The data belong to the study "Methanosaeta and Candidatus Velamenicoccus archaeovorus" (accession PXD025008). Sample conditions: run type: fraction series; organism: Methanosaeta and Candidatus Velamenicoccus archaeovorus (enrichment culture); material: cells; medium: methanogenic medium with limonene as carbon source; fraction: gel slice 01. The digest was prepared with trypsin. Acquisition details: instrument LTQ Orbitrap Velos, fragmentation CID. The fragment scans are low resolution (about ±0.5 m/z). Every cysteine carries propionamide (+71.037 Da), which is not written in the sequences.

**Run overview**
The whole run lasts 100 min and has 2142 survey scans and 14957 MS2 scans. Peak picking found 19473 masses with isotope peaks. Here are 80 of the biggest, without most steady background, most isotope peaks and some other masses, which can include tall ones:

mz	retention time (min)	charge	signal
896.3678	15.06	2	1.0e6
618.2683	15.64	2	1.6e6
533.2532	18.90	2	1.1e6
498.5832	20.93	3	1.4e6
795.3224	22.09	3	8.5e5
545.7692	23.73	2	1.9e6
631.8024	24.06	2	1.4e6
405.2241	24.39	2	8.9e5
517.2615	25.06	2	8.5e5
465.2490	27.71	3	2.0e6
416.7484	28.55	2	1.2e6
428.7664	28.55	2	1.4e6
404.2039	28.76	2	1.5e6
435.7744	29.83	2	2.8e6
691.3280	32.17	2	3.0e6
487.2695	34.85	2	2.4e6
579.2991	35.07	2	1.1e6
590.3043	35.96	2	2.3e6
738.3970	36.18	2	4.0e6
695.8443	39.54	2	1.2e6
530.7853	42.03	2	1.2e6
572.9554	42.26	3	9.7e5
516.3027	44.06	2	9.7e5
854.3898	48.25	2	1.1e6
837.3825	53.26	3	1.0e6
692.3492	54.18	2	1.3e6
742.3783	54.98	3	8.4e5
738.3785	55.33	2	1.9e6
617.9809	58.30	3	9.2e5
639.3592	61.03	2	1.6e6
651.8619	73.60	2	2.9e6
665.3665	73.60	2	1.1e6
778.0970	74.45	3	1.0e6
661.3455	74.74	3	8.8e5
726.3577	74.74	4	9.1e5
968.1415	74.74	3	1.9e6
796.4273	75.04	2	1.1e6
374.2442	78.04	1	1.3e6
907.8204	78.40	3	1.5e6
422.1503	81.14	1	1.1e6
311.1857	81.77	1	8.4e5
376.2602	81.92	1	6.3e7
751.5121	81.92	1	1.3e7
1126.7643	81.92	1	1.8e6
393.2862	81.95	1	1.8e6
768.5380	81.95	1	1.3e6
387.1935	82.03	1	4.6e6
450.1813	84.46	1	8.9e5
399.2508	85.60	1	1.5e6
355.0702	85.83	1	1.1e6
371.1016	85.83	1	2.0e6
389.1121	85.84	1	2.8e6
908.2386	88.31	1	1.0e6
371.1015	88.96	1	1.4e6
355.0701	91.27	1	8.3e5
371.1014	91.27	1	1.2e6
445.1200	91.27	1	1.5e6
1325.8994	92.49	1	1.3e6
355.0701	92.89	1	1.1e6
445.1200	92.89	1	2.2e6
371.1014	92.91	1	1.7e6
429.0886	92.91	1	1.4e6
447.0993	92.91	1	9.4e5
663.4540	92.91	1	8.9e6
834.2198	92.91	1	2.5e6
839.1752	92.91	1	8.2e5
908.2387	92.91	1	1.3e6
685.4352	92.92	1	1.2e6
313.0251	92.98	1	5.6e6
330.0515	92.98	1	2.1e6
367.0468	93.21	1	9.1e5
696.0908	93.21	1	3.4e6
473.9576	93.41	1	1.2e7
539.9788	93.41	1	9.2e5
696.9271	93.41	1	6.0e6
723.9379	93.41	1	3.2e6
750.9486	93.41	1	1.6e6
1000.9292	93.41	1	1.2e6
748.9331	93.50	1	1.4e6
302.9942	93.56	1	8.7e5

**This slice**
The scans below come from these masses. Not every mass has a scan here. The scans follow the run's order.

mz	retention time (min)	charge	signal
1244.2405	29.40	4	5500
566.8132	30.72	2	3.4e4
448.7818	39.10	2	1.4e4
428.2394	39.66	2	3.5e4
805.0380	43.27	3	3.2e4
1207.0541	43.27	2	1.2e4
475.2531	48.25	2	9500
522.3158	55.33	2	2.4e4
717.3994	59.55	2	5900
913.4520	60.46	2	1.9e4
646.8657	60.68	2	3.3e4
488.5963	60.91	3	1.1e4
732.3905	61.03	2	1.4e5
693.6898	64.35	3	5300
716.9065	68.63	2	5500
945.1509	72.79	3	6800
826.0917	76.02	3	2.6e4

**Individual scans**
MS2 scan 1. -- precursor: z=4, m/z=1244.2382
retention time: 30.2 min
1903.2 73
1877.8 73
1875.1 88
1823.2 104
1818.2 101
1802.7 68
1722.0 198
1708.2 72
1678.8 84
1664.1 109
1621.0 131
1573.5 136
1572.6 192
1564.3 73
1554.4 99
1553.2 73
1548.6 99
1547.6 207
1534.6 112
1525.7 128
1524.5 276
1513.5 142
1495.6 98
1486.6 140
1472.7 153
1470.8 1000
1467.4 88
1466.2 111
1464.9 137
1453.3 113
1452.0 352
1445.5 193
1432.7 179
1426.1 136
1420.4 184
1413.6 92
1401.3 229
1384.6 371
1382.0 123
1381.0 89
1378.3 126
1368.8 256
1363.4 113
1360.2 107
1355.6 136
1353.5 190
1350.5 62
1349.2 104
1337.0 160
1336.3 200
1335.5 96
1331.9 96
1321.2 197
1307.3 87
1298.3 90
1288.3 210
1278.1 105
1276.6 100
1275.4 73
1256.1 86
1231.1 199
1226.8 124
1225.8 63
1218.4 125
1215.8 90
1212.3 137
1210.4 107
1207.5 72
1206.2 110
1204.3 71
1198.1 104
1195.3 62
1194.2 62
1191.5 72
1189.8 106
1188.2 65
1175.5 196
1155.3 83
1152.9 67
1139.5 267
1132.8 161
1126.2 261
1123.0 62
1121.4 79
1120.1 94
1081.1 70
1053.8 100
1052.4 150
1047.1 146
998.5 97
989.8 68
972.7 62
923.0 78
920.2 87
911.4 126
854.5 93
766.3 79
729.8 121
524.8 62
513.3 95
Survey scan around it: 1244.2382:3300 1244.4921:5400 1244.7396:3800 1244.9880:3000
Fragment assignments: -
Peptide matches: no peptide assigned

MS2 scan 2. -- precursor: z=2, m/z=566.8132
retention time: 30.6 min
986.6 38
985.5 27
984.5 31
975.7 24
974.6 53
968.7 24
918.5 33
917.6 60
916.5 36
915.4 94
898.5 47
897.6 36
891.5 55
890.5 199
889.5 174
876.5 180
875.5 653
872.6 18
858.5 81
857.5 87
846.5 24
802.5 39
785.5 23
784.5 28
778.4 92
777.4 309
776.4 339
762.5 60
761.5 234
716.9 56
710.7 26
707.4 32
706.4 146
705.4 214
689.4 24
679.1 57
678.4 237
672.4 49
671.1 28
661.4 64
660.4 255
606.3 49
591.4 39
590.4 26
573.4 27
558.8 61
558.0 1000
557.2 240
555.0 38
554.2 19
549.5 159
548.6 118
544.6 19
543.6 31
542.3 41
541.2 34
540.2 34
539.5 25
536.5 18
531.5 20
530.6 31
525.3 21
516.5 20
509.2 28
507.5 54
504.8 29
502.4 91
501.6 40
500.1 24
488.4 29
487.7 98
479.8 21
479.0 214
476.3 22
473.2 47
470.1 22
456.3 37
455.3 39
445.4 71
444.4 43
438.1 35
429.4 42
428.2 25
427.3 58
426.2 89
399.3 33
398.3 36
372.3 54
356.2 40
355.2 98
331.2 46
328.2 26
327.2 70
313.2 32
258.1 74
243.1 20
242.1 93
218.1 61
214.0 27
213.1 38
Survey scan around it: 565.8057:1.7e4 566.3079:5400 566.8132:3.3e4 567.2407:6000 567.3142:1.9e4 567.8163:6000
Fragment assignments: y2 +AK 218.1, y3 +I 331.2, y4 +L 444.4, y5 +E 573.4, y6 +S 660.4, y7 +T 761.5, y8 +N 875.5, y9 +V 974.6, y9(2+) 487.7, b3 +TGV 258.1, b4 +N 372.3, b5 +T 473.2, b7 +SE 689.4, b8 +L 802.5, b9 +I 915.4, b10 +A 986.6, y4-H2O 426.2, y8-H2O 857.5, y9-H2O(2+) 479.0, b4-NH3 355.2, b5-H2O 455.3, b6-H2O 542.3, b7-NH3 672.4, b8-H2O 784.5, b9-NH3 898.5, p-H2O(2+) 558.0, y6 iso1 661.4, y7 iso1 762.5, y8 iso1 876.5, b9 iso1 916.5, y9 iso1 975.7
Peptide matches:
1. TGVNTSELIAK	very high

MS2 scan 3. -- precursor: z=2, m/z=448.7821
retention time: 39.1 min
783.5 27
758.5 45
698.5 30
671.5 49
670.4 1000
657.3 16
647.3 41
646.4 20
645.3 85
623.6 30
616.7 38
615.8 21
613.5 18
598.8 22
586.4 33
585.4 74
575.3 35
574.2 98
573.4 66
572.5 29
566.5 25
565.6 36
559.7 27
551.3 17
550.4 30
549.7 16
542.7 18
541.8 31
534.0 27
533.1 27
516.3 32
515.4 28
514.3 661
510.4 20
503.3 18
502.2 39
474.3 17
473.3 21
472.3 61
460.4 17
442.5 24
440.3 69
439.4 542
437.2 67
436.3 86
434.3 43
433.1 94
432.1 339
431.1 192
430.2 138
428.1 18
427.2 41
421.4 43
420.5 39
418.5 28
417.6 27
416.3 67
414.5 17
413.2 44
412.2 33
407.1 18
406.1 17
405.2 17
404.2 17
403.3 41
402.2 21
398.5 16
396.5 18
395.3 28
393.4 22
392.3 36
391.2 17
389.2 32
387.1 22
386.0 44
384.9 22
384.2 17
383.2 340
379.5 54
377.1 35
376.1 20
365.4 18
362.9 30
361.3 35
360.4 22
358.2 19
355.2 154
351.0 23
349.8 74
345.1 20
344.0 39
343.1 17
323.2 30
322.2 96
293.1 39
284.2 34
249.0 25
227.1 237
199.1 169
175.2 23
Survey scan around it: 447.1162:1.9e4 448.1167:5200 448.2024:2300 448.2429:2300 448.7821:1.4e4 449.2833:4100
Fragment assignments: y1 +R 175.2, y4 +PLE 514.3, y6 +GV 670.4, y7 +I 783.5, b2 +II 227.1, b3 +G 284.2, b4 +V 383.2, a2 199.1, a4 355.2, p-H2O(2+) 439.4, b4 iso1 384.2, y4 iso1 515.4, y6 iso1 671.5
Peptide matches:
1. IIGVPLER	high

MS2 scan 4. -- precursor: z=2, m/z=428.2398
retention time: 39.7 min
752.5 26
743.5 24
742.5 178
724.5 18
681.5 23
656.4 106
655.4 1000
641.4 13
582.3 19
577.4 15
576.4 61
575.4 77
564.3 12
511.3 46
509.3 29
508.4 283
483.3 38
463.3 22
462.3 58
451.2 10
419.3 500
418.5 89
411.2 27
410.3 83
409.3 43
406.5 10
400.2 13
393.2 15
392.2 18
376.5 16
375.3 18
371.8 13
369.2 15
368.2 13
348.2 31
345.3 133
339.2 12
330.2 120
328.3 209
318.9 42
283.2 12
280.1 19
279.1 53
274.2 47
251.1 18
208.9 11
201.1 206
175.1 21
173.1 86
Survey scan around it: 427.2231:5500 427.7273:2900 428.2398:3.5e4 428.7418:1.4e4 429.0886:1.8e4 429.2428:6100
Fragment assignments: y1 +R 175.1, y2 +V 274.2, y3 +A 345.3, y4 +Y 508.4, y5 +F 655.4, y6 +S 742.5, b2 +LS 201.1, b3 +F 348.2, b4 +Y 511.3, b6 +AV 681.5, b3-H2O 330.2, a2 173.1, a4 483.3, y3-NH3 or y5(2+) 328.3, p-H2O(2+) 419.3, y4 iso1 509.3, y5 iso1 656.4, y6 iso1 743.5
Peptide matches:
1. LSFYAVR	very high

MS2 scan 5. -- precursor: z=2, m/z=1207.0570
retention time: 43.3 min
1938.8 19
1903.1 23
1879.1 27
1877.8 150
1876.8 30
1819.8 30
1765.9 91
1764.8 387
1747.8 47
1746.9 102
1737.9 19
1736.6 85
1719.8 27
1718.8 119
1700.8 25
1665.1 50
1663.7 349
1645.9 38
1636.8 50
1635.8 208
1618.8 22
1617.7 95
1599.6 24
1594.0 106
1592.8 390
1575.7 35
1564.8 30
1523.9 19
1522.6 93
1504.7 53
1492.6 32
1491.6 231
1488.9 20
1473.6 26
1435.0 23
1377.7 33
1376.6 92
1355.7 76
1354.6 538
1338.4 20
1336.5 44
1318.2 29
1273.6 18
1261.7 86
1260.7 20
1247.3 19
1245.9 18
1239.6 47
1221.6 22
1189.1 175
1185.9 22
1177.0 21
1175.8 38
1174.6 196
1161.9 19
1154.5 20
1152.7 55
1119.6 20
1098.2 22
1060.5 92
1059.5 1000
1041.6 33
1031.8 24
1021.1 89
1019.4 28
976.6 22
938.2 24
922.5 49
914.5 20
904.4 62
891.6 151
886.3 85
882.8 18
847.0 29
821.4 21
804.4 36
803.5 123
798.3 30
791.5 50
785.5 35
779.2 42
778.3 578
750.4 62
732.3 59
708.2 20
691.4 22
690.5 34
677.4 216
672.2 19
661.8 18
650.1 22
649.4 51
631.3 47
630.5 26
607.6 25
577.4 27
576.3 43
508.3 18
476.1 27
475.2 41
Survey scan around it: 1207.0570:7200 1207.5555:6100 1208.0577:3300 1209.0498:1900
Fragment assignments: y4 475.2, y5 +T 576.3, y6 +T 677.4, y7 +T 778.3, y8 +L 891.6, y10 +PA 1059.5, y11 +D 1174.6, y12 +S 1261.7, y13 +D 1376.6, y14 +D 1491.6, y15 +T 1592.8, y16 +A 1663.7, y17 +T 1764.8, y18 +I 1877.8, y19(2+) +Y 1021.1, b6 649.4, b7 +T 750.4, b8 +A 821.4, b9 +T 922.5, b12 +DDS 1239.6, b13 +D 1354.6, b15 +PA 1522.6, b16 +L 1635.8, b19 +TTT 1938.8, y10-H2O 1041.6, y14-H2O 1473.6, y15-NH3 1575.7, b7-H2O 732.3, b8-H2O 803.5, b9-H2O 904.4, b10-H2O 1019.4, b12-H2O 1221.6, b13-H2O 1336.5, b15-H2O 1504.7, b16-H2O 1617.7, b17-H2O 1718.8, b18-H2O 1819.8, a5 508.3, y7 iso1 779.2, y10 iso1 1060.5, b13 iso1 1355.7, y13 iso1 1377.7, y14 iso1 1492.6, b16-H2O iso1 1618.8, b16 iso1 1636.8, b17-H2O iso1 1719.8, y17 iso1 1765.9
Peptide matches:
1. AETAYITATDDSDPALTTTGQDR	very high

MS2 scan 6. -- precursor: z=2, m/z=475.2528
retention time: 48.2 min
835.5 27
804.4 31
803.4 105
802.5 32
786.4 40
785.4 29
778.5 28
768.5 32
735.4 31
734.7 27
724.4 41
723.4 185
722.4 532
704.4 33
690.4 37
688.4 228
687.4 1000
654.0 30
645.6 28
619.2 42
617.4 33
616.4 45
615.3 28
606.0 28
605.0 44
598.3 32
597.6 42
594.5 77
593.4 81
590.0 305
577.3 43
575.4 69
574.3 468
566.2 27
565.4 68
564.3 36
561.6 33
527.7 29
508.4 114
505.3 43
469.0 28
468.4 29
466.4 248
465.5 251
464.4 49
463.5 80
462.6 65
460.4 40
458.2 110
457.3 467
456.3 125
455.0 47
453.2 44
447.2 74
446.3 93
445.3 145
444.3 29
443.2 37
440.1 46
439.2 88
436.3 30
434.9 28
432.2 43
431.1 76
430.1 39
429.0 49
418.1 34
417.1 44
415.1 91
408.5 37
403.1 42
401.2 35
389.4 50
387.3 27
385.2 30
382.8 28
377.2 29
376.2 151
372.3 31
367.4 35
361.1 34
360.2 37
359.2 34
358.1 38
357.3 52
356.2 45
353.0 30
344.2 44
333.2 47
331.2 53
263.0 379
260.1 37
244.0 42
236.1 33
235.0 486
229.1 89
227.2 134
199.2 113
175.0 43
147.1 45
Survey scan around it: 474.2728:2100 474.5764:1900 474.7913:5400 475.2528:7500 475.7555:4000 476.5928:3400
Fragment assignments: y1 +K 147.1, y3 +AI 331.2, y4 +N 445.3, y5 +E 574.3, y6 +L 687.4, b2 +DF 263.0, b3 +L 376.2, b4 +E 505.3, b5 +N 619.2, b7 +AI 803.4, b7-H2O 785.4, b7-NH3 786.4, a2 235.0, b3 iso1 377.2, y5 iso1 575.4, y6 iso1 688.4, b7 iso1 804.4
Peptide matches:
1. DFLENAIK	very high

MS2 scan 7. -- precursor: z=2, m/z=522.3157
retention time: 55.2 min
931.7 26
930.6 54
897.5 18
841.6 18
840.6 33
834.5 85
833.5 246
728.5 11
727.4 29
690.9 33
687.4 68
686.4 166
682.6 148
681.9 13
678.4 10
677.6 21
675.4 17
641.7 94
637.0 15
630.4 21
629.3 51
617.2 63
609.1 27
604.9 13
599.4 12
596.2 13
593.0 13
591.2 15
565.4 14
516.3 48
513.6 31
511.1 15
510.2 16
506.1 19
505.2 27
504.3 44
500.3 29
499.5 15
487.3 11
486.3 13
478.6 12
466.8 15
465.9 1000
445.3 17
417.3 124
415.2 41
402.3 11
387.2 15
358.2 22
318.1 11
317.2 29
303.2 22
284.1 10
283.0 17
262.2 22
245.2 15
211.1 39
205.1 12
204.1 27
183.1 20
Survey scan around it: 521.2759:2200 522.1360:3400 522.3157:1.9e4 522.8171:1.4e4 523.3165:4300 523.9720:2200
Fragment assignments: y2 +GK 204.1, y3 +I 317.2, y5 +AQ 516.3, y6 +L 629.3, y7 +G 686.4, y8 +F 833.5, y8(2+) 417.3, y9 +P 930.6, y9(2+) 465.9, b2 +LP 211.1, b3 +F 358.2, b4 +G 415.2, b7 +LAQ 727.4, b8 +I 840.6, a2 183.1, a5 500.3, y6 iso1 630.4, y7 iso1 687.4, b7 iso1 728.5, y8 iso1 834.5, b8 iso1 841.6, y9 iso1 931.7
Peptide matches:
1. LPFGLAQIGK	very high

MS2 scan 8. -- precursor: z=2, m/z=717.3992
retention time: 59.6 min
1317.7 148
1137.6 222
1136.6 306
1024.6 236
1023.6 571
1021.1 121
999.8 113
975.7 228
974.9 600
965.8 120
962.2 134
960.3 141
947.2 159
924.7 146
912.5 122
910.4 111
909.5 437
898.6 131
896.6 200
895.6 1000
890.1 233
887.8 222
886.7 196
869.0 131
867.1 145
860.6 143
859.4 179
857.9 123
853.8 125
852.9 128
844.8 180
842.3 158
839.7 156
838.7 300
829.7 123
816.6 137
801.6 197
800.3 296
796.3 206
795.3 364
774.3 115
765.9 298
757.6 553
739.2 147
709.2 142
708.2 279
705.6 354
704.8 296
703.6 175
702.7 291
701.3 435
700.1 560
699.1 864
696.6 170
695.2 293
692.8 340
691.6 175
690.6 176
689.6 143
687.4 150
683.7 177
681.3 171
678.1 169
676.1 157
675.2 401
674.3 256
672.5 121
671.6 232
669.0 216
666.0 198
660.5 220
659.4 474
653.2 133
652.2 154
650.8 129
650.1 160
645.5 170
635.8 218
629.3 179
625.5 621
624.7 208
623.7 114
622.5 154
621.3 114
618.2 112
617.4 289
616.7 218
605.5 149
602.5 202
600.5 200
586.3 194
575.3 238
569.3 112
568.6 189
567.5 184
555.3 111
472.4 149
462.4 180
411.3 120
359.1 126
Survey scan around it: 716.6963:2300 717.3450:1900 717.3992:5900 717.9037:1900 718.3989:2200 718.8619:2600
Fragment assignments: y4 462.4, y5 +L 575.3, y7 +GY 795.3, y8 +N 909.5, y9 +N 1023.6, y10 +L 1136.6, y11(2+) +I 625.5, b4 411.3, b8 859.4, b6-H2O 621.3, b6-NH3 622.5, y7 iso1 796.3, y8 iso1 910.4, y9 iso1 1024.6, y10 iso1 1137.6
Peptide matches:
1. IAILNNGYLGMVR	very high

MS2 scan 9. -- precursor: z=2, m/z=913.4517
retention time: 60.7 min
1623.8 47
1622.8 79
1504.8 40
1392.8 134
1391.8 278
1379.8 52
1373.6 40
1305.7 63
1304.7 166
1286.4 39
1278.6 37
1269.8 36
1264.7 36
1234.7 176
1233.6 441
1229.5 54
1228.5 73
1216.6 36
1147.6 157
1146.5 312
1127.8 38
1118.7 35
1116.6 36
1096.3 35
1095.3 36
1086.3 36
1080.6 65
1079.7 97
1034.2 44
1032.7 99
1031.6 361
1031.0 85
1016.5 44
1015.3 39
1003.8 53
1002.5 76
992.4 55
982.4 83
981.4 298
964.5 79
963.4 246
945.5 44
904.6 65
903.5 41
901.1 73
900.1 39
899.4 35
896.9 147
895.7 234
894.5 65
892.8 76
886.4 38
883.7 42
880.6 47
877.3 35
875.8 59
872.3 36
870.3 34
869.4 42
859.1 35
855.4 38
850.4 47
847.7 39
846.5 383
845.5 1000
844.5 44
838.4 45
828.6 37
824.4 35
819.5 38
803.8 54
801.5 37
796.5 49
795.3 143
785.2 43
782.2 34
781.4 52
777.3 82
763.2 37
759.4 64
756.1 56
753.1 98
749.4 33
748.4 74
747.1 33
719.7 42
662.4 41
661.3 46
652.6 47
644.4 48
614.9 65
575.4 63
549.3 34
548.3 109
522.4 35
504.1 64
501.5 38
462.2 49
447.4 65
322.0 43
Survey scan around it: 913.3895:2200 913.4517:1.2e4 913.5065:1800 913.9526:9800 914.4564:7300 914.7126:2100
Fragment assignments: y5 447.4, y6 +T 548.3, y8 +SL 748.4, y9 +P 845.5, y10 +W 1031.6, y11 +D 1146.5, y12 +S 1233.6, y13 +A 1304.7, y14 +S 1391.8, y15 +L 1504.8, y15(2+) 753.1, b8 795.3, b9 +W 981.4, b12 +PSL 1278.6, b13 +T 1379.8, b16 +TAA 1622.8, b6-H2O 575.4, b8-H2O 777.3, b9-H2O 963.4, y6 iso1 549.3, y8 iso1 749.4, y9 iso1 846.5, b9-H2O iso1 964.5, b9 iso1 982.4, y10 iso1 1032.7, y12 iso1 1234.7, y13 iso1 1305.7, y14 iso1 1392.8, b16 iso1 1623.8
Peptide matches:
1. TGYLSASDWPSLTTAAGK	very high

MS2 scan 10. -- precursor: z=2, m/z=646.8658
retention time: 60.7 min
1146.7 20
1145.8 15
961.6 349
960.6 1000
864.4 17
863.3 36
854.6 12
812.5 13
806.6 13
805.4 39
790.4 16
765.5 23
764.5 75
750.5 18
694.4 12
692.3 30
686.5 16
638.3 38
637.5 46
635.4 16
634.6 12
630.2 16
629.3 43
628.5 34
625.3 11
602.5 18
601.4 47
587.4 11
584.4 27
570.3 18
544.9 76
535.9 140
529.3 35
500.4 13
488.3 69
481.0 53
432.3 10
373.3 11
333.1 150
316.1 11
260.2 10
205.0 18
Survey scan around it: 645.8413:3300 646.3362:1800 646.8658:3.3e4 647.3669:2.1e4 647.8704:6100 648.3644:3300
Fragment assignments: y2 +LK 260.2, y4 +DI 488.3, y5 +I 601.4, y6 +Y 764.5, y8 +PV 960.6, y8(2+) 481.0, y9(2+) +Q 544.9, b3 +FGQ 333.1, b5 +PV 529.3, b6 +Y 692.3, b7 +I 805.4, b10 +DIL 1146.7, y5-NH3 584.4, y9-H2O(2+) 535.9, y5 iso1 602.5, y6 iso1 765.5, b7 iso1 806.6, y8 iso1 961.6
Peptide matches:
1. FGQPVYIDILK	very high

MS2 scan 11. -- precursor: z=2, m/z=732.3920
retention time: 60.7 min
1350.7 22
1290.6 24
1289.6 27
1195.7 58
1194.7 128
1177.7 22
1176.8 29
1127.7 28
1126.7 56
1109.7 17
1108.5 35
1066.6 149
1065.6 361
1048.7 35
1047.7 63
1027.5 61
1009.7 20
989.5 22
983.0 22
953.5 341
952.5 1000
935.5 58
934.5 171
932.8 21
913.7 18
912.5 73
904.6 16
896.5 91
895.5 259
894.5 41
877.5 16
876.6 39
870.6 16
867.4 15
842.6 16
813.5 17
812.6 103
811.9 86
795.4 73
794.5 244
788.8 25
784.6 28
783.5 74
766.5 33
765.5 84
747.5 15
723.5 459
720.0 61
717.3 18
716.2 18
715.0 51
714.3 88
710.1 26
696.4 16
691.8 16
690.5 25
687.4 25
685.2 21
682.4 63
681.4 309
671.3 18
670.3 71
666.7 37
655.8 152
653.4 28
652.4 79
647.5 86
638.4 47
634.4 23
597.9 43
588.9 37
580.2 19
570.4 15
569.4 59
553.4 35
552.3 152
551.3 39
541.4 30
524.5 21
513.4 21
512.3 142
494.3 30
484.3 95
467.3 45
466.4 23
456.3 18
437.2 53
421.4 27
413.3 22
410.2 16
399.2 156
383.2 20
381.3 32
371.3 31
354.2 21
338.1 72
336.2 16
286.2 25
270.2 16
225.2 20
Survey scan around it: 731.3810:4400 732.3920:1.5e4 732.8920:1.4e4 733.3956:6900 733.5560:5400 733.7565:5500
Fragment assignments: y2 +YR 338.1, y3 +V 437.2, y4 +D 552.3, y5 +E 681.4, y6 +L 794.5, y7 +T 895.5, y8 +G 952.5, y9 +L 1065.6, y10 +E 1194.7, y10(2+) 597.9, y11(2+) +V 647.5, y12 +G 1350.7, b3 +IGV 270.2, b4 +E 399.2, b5 +L 512.3, b6 +G 569.4, b8 +TL 783.5, b9 +E 912.5, b11 +DV 1126.7, b12 +Y 1289.6, y8-H2O 934.5, y9-H2O 1047.7, b4-H2O 381.3, b5-H2O 494.3, b6-H2O 551.3, b7-H2O 652.4, b8-H2O 765.5, b9-H2O 894.5, a4 371.3, a5 484.3, a6 541.4, p-H2O(2+) 723.5, b5 iso1 513.4, y4 iso1 553.4, b6 iso1 570.4, b7-H2O iso1 653.4, y5 iso1 682.4, b8-H2O iso1 766.5, b8 iso1 784.6, y6 iso1 795.4, y7 iso1 896.5, b9 iso1 913.7, y8 iso1 953.5, y9-H2O iso1 1048.7, y9 iso1 1066.6, b11 iso1 1127.7, y10 iso1 1195.7, b12 iso1 1290.6
Peptide matches:
1. IGVELGTLEDVYR	very high

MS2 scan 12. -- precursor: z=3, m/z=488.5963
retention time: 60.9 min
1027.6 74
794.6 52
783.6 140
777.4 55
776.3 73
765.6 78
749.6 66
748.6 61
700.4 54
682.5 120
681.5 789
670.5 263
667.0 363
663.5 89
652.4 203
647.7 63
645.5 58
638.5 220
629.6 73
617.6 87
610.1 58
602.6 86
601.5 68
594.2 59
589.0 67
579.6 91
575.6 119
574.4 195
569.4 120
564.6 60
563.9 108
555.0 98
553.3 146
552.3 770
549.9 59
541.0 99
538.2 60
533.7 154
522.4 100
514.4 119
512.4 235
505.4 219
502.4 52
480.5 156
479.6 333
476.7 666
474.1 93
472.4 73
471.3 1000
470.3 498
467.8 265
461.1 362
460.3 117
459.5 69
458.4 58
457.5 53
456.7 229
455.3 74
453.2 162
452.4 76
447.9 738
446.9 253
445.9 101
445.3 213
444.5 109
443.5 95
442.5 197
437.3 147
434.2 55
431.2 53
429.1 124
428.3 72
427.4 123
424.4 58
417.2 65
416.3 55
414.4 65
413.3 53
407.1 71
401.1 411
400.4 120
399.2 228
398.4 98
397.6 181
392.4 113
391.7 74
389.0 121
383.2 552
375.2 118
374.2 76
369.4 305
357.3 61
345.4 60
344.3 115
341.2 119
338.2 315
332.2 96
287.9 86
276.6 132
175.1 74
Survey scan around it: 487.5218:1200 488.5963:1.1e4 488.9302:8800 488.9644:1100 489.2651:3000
The same neutral mass as scan 11, in a different charge state and at about the same time. Recurring here: scan 11's b5, b6, b8, y2, y3, y4, y5 and y6.
Fragment assignments: y1 +R 175.1, y2 +Y 338.2, y3 +V 437.3, y4 +D 552.3, y5 +E 681.5, y6 +L 794.6, y8(2+) +GT 476.7, y9(2+) +L 533.7, b4 399.2, b5 +L 512.4, b6 +G 569.4, b7 +T 670.5, b8 +L 783.6, b8(2+) 392.4, b9(2+) +E 456.7, b10 +D 1027.6, b10(2+) 514.4, b11(2+) +V 563.9, b12(2+) +Y 645.5, b7-H2O 652.4, b9-H2O(2+) 447.9, b10-H2O(2+) 505.4, b11-H2O(2+) 555.0, y4 iso1 553.3, y5 iso1 682.5
Peptide matches:
1. IGVELGTLEDVYR	very high

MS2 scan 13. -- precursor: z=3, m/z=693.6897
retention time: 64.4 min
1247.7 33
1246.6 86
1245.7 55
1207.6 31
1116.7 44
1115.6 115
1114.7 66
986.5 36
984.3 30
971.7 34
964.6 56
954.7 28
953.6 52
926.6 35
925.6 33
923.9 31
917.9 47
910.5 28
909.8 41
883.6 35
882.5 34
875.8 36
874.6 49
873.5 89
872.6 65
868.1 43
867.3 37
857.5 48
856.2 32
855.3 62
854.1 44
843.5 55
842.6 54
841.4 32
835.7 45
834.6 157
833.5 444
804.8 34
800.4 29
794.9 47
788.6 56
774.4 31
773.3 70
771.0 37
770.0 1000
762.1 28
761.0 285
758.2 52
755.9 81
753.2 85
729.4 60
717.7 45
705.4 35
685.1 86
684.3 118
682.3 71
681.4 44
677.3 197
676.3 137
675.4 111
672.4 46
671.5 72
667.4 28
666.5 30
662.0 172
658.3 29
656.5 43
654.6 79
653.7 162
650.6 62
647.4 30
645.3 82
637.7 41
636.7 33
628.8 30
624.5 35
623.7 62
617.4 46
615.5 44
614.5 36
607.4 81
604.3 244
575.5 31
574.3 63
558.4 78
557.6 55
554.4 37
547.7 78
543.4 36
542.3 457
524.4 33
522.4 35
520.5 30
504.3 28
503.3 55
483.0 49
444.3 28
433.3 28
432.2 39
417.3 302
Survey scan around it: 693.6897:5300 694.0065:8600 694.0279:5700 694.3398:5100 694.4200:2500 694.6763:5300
Fragment assignments: y4 444.3, y5 +Y 607.4, y7 +PE 833.5, y7(2+) 417.3, y11 1207.6, y11(2+) 604.3, y12(2+) +V 653.7, y14(2+) +AQ 753.2, b4 503.3, b5 +A 574.3, b11 1115.6, b12 +M 1246.6, b5 iso1 575.5, y7 iso1 834.6, b11 iso1 1116.7, b12 iso1 1247.7
Peptide matches:
1. FIELAAQVN(deam)GAMPEYVVAR	moderate

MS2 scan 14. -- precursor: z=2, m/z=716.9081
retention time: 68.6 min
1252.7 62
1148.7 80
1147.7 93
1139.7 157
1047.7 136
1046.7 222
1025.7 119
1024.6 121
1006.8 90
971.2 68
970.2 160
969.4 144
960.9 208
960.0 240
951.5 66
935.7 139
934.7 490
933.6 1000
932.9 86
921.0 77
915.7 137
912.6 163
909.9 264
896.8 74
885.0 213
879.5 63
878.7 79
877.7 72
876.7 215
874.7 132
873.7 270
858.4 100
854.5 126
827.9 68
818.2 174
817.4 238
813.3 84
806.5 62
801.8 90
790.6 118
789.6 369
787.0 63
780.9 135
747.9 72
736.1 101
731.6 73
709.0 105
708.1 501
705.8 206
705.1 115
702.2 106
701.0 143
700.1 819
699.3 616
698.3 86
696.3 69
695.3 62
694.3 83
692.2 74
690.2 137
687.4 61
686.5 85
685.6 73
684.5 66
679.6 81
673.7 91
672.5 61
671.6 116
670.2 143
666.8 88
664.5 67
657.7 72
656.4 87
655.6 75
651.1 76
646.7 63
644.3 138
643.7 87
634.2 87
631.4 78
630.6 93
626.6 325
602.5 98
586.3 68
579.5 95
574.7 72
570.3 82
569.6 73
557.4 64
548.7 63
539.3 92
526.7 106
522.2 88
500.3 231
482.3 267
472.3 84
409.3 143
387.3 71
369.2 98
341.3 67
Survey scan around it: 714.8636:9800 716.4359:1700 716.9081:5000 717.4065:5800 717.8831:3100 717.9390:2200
Fragment assignments: y3 +YVK 409.3, y5 +GL 579.5, y7 +PI 789.6, y8 +S 876.7, y9 +G 933.6, y10 +L 1046.7, y11 +T 1147.7, b4 387.3, b5 +L 500.3, b6 +G 557.4, b7 +S 644.3, b9 +PI 854.5, b11 +GL 1024.6, b4-H2O 369.2, b5-H2O 482.3, b6-H2O 539.3, a5 472.3, p-H2O(2+) 708.1, y7 iso1 790.6, y8 iso1 877.7, y9 iso1 934.7, y10 iso1 1047.7, y11 iso1 1148.7
Peptide matches:
1. N(deam)GLTLGSPIGLYVK	high

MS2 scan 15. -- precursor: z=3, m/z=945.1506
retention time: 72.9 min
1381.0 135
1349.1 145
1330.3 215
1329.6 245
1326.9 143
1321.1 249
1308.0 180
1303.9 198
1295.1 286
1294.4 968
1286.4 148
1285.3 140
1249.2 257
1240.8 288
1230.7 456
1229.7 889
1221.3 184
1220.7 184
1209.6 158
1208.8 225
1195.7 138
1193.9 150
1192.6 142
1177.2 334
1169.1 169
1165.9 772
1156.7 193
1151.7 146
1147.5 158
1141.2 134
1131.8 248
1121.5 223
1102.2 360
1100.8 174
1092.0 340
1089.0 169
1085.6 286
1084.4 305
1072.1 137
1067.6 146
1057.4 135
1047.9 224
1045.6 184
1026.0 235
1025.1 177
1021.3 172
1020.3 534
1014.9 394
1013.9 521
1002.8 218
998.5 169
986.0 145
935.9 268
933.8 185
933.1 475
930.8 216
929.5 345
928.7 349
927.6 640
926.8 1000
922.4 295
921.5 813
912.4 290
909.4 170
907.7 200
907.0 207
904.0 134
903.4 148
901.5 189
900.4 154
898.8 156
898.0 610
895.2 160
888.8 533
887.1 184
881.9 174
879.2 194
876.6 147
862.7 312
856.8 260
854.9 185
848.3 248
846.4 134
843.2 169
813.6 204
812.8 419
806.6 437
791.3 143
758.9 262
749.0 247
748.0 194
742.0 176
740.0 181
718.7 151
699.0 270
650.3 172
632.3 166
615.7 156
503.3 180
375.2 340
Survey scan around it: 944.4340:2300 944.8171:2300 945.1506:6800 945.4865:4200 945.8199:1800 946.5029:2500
Fragment assignments: -
Peptide matches: none found

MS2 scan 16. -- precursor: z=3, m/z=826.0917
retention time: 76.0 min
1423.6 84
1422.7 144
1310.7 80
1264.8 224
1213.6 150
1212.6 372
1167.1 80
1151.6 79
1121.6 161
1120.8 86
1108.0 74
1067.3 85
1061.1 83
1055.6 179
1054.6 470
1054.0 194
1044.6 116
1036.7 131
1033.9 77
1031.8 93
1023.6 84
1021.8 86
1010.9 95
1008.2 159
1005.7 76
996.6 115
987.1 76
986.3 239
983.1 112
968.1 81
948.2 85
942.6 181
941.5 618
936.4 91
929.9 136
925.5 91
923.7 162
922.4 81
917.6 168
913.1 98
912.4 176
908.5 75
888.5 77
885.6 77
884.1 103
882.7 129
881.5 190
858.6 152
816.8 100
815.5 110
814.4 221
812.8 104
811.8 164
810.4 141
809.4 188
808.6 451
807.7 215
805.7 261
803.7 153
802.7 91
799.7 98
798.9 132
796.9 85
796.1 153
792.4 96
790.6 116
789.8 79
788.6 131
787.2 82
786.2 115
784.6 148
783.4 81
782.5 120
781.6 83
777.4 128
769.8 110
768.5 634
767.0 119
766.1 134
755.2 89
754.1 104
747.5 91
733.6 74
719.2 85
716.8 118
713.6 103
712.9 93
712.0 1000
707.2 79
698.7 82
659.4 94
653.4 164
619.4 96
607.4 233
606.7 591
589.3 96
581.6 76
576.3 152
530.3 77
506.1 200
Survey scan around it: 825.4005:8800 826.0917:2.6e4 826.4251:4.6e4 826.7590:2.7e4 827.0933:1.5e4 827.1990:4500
Fragment assignments: y5 653.4, y7 +DL 881.5, y8 +Y 1044.6, y10 +PA 1212.6, y10(2+) 606.7, y12 +PL 1422.7, y12(2+) 712.0, y13(2+) +L 768.5, y17(2+) 996.6, y18(2+) +E 1061.1, b8 941.5, b9 +L 1054.6, b10 +P 1151.6, b10(2+) 576.3, b11 +L 1264.8, b17(2+) 986.3, b8 iso1 942.6, b9 iso1 1055.6, y10 iso1 1213.6, y12 iso1 1423.6
Peptide matches:
1. ELIEDLDILPLPAYDLFPM(ox)DK	very high

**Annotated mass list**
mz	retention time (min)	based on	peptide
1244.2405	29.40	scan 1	unassigned
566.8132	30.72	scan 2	TGVNTSELIAK
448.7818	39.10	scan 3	IIGVPLER
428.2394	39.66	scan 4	LSFYAVR
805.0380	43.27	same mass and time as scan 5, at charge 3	AETAYITATDDSDPALTTTGQDR
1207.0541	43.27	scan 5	AETAYITATDDSDPALTTTGQDR
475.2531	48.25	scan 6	DFLENAIK
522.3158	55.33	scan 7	LPFGLAQIGK
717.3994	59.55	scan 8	IAILNNGYLGMVR
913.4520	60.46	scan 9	TGYLSASDWPSLTTAAGK
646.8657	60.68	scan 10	FGQPVYIDILK
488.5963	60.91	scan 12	IGVELGTLEDVYR
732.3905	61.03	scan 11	IGVELGTLEDVYR
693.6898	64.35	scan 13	FIELAAQVN(deam)GAMPEYVVAR (uncertain)
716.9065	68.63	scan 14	N(deam)GLTLGSPIGLYVK
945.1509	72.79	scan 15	unassigned
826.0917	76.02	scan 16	ELIEDLDILPLPAYDLFPM(ox)DK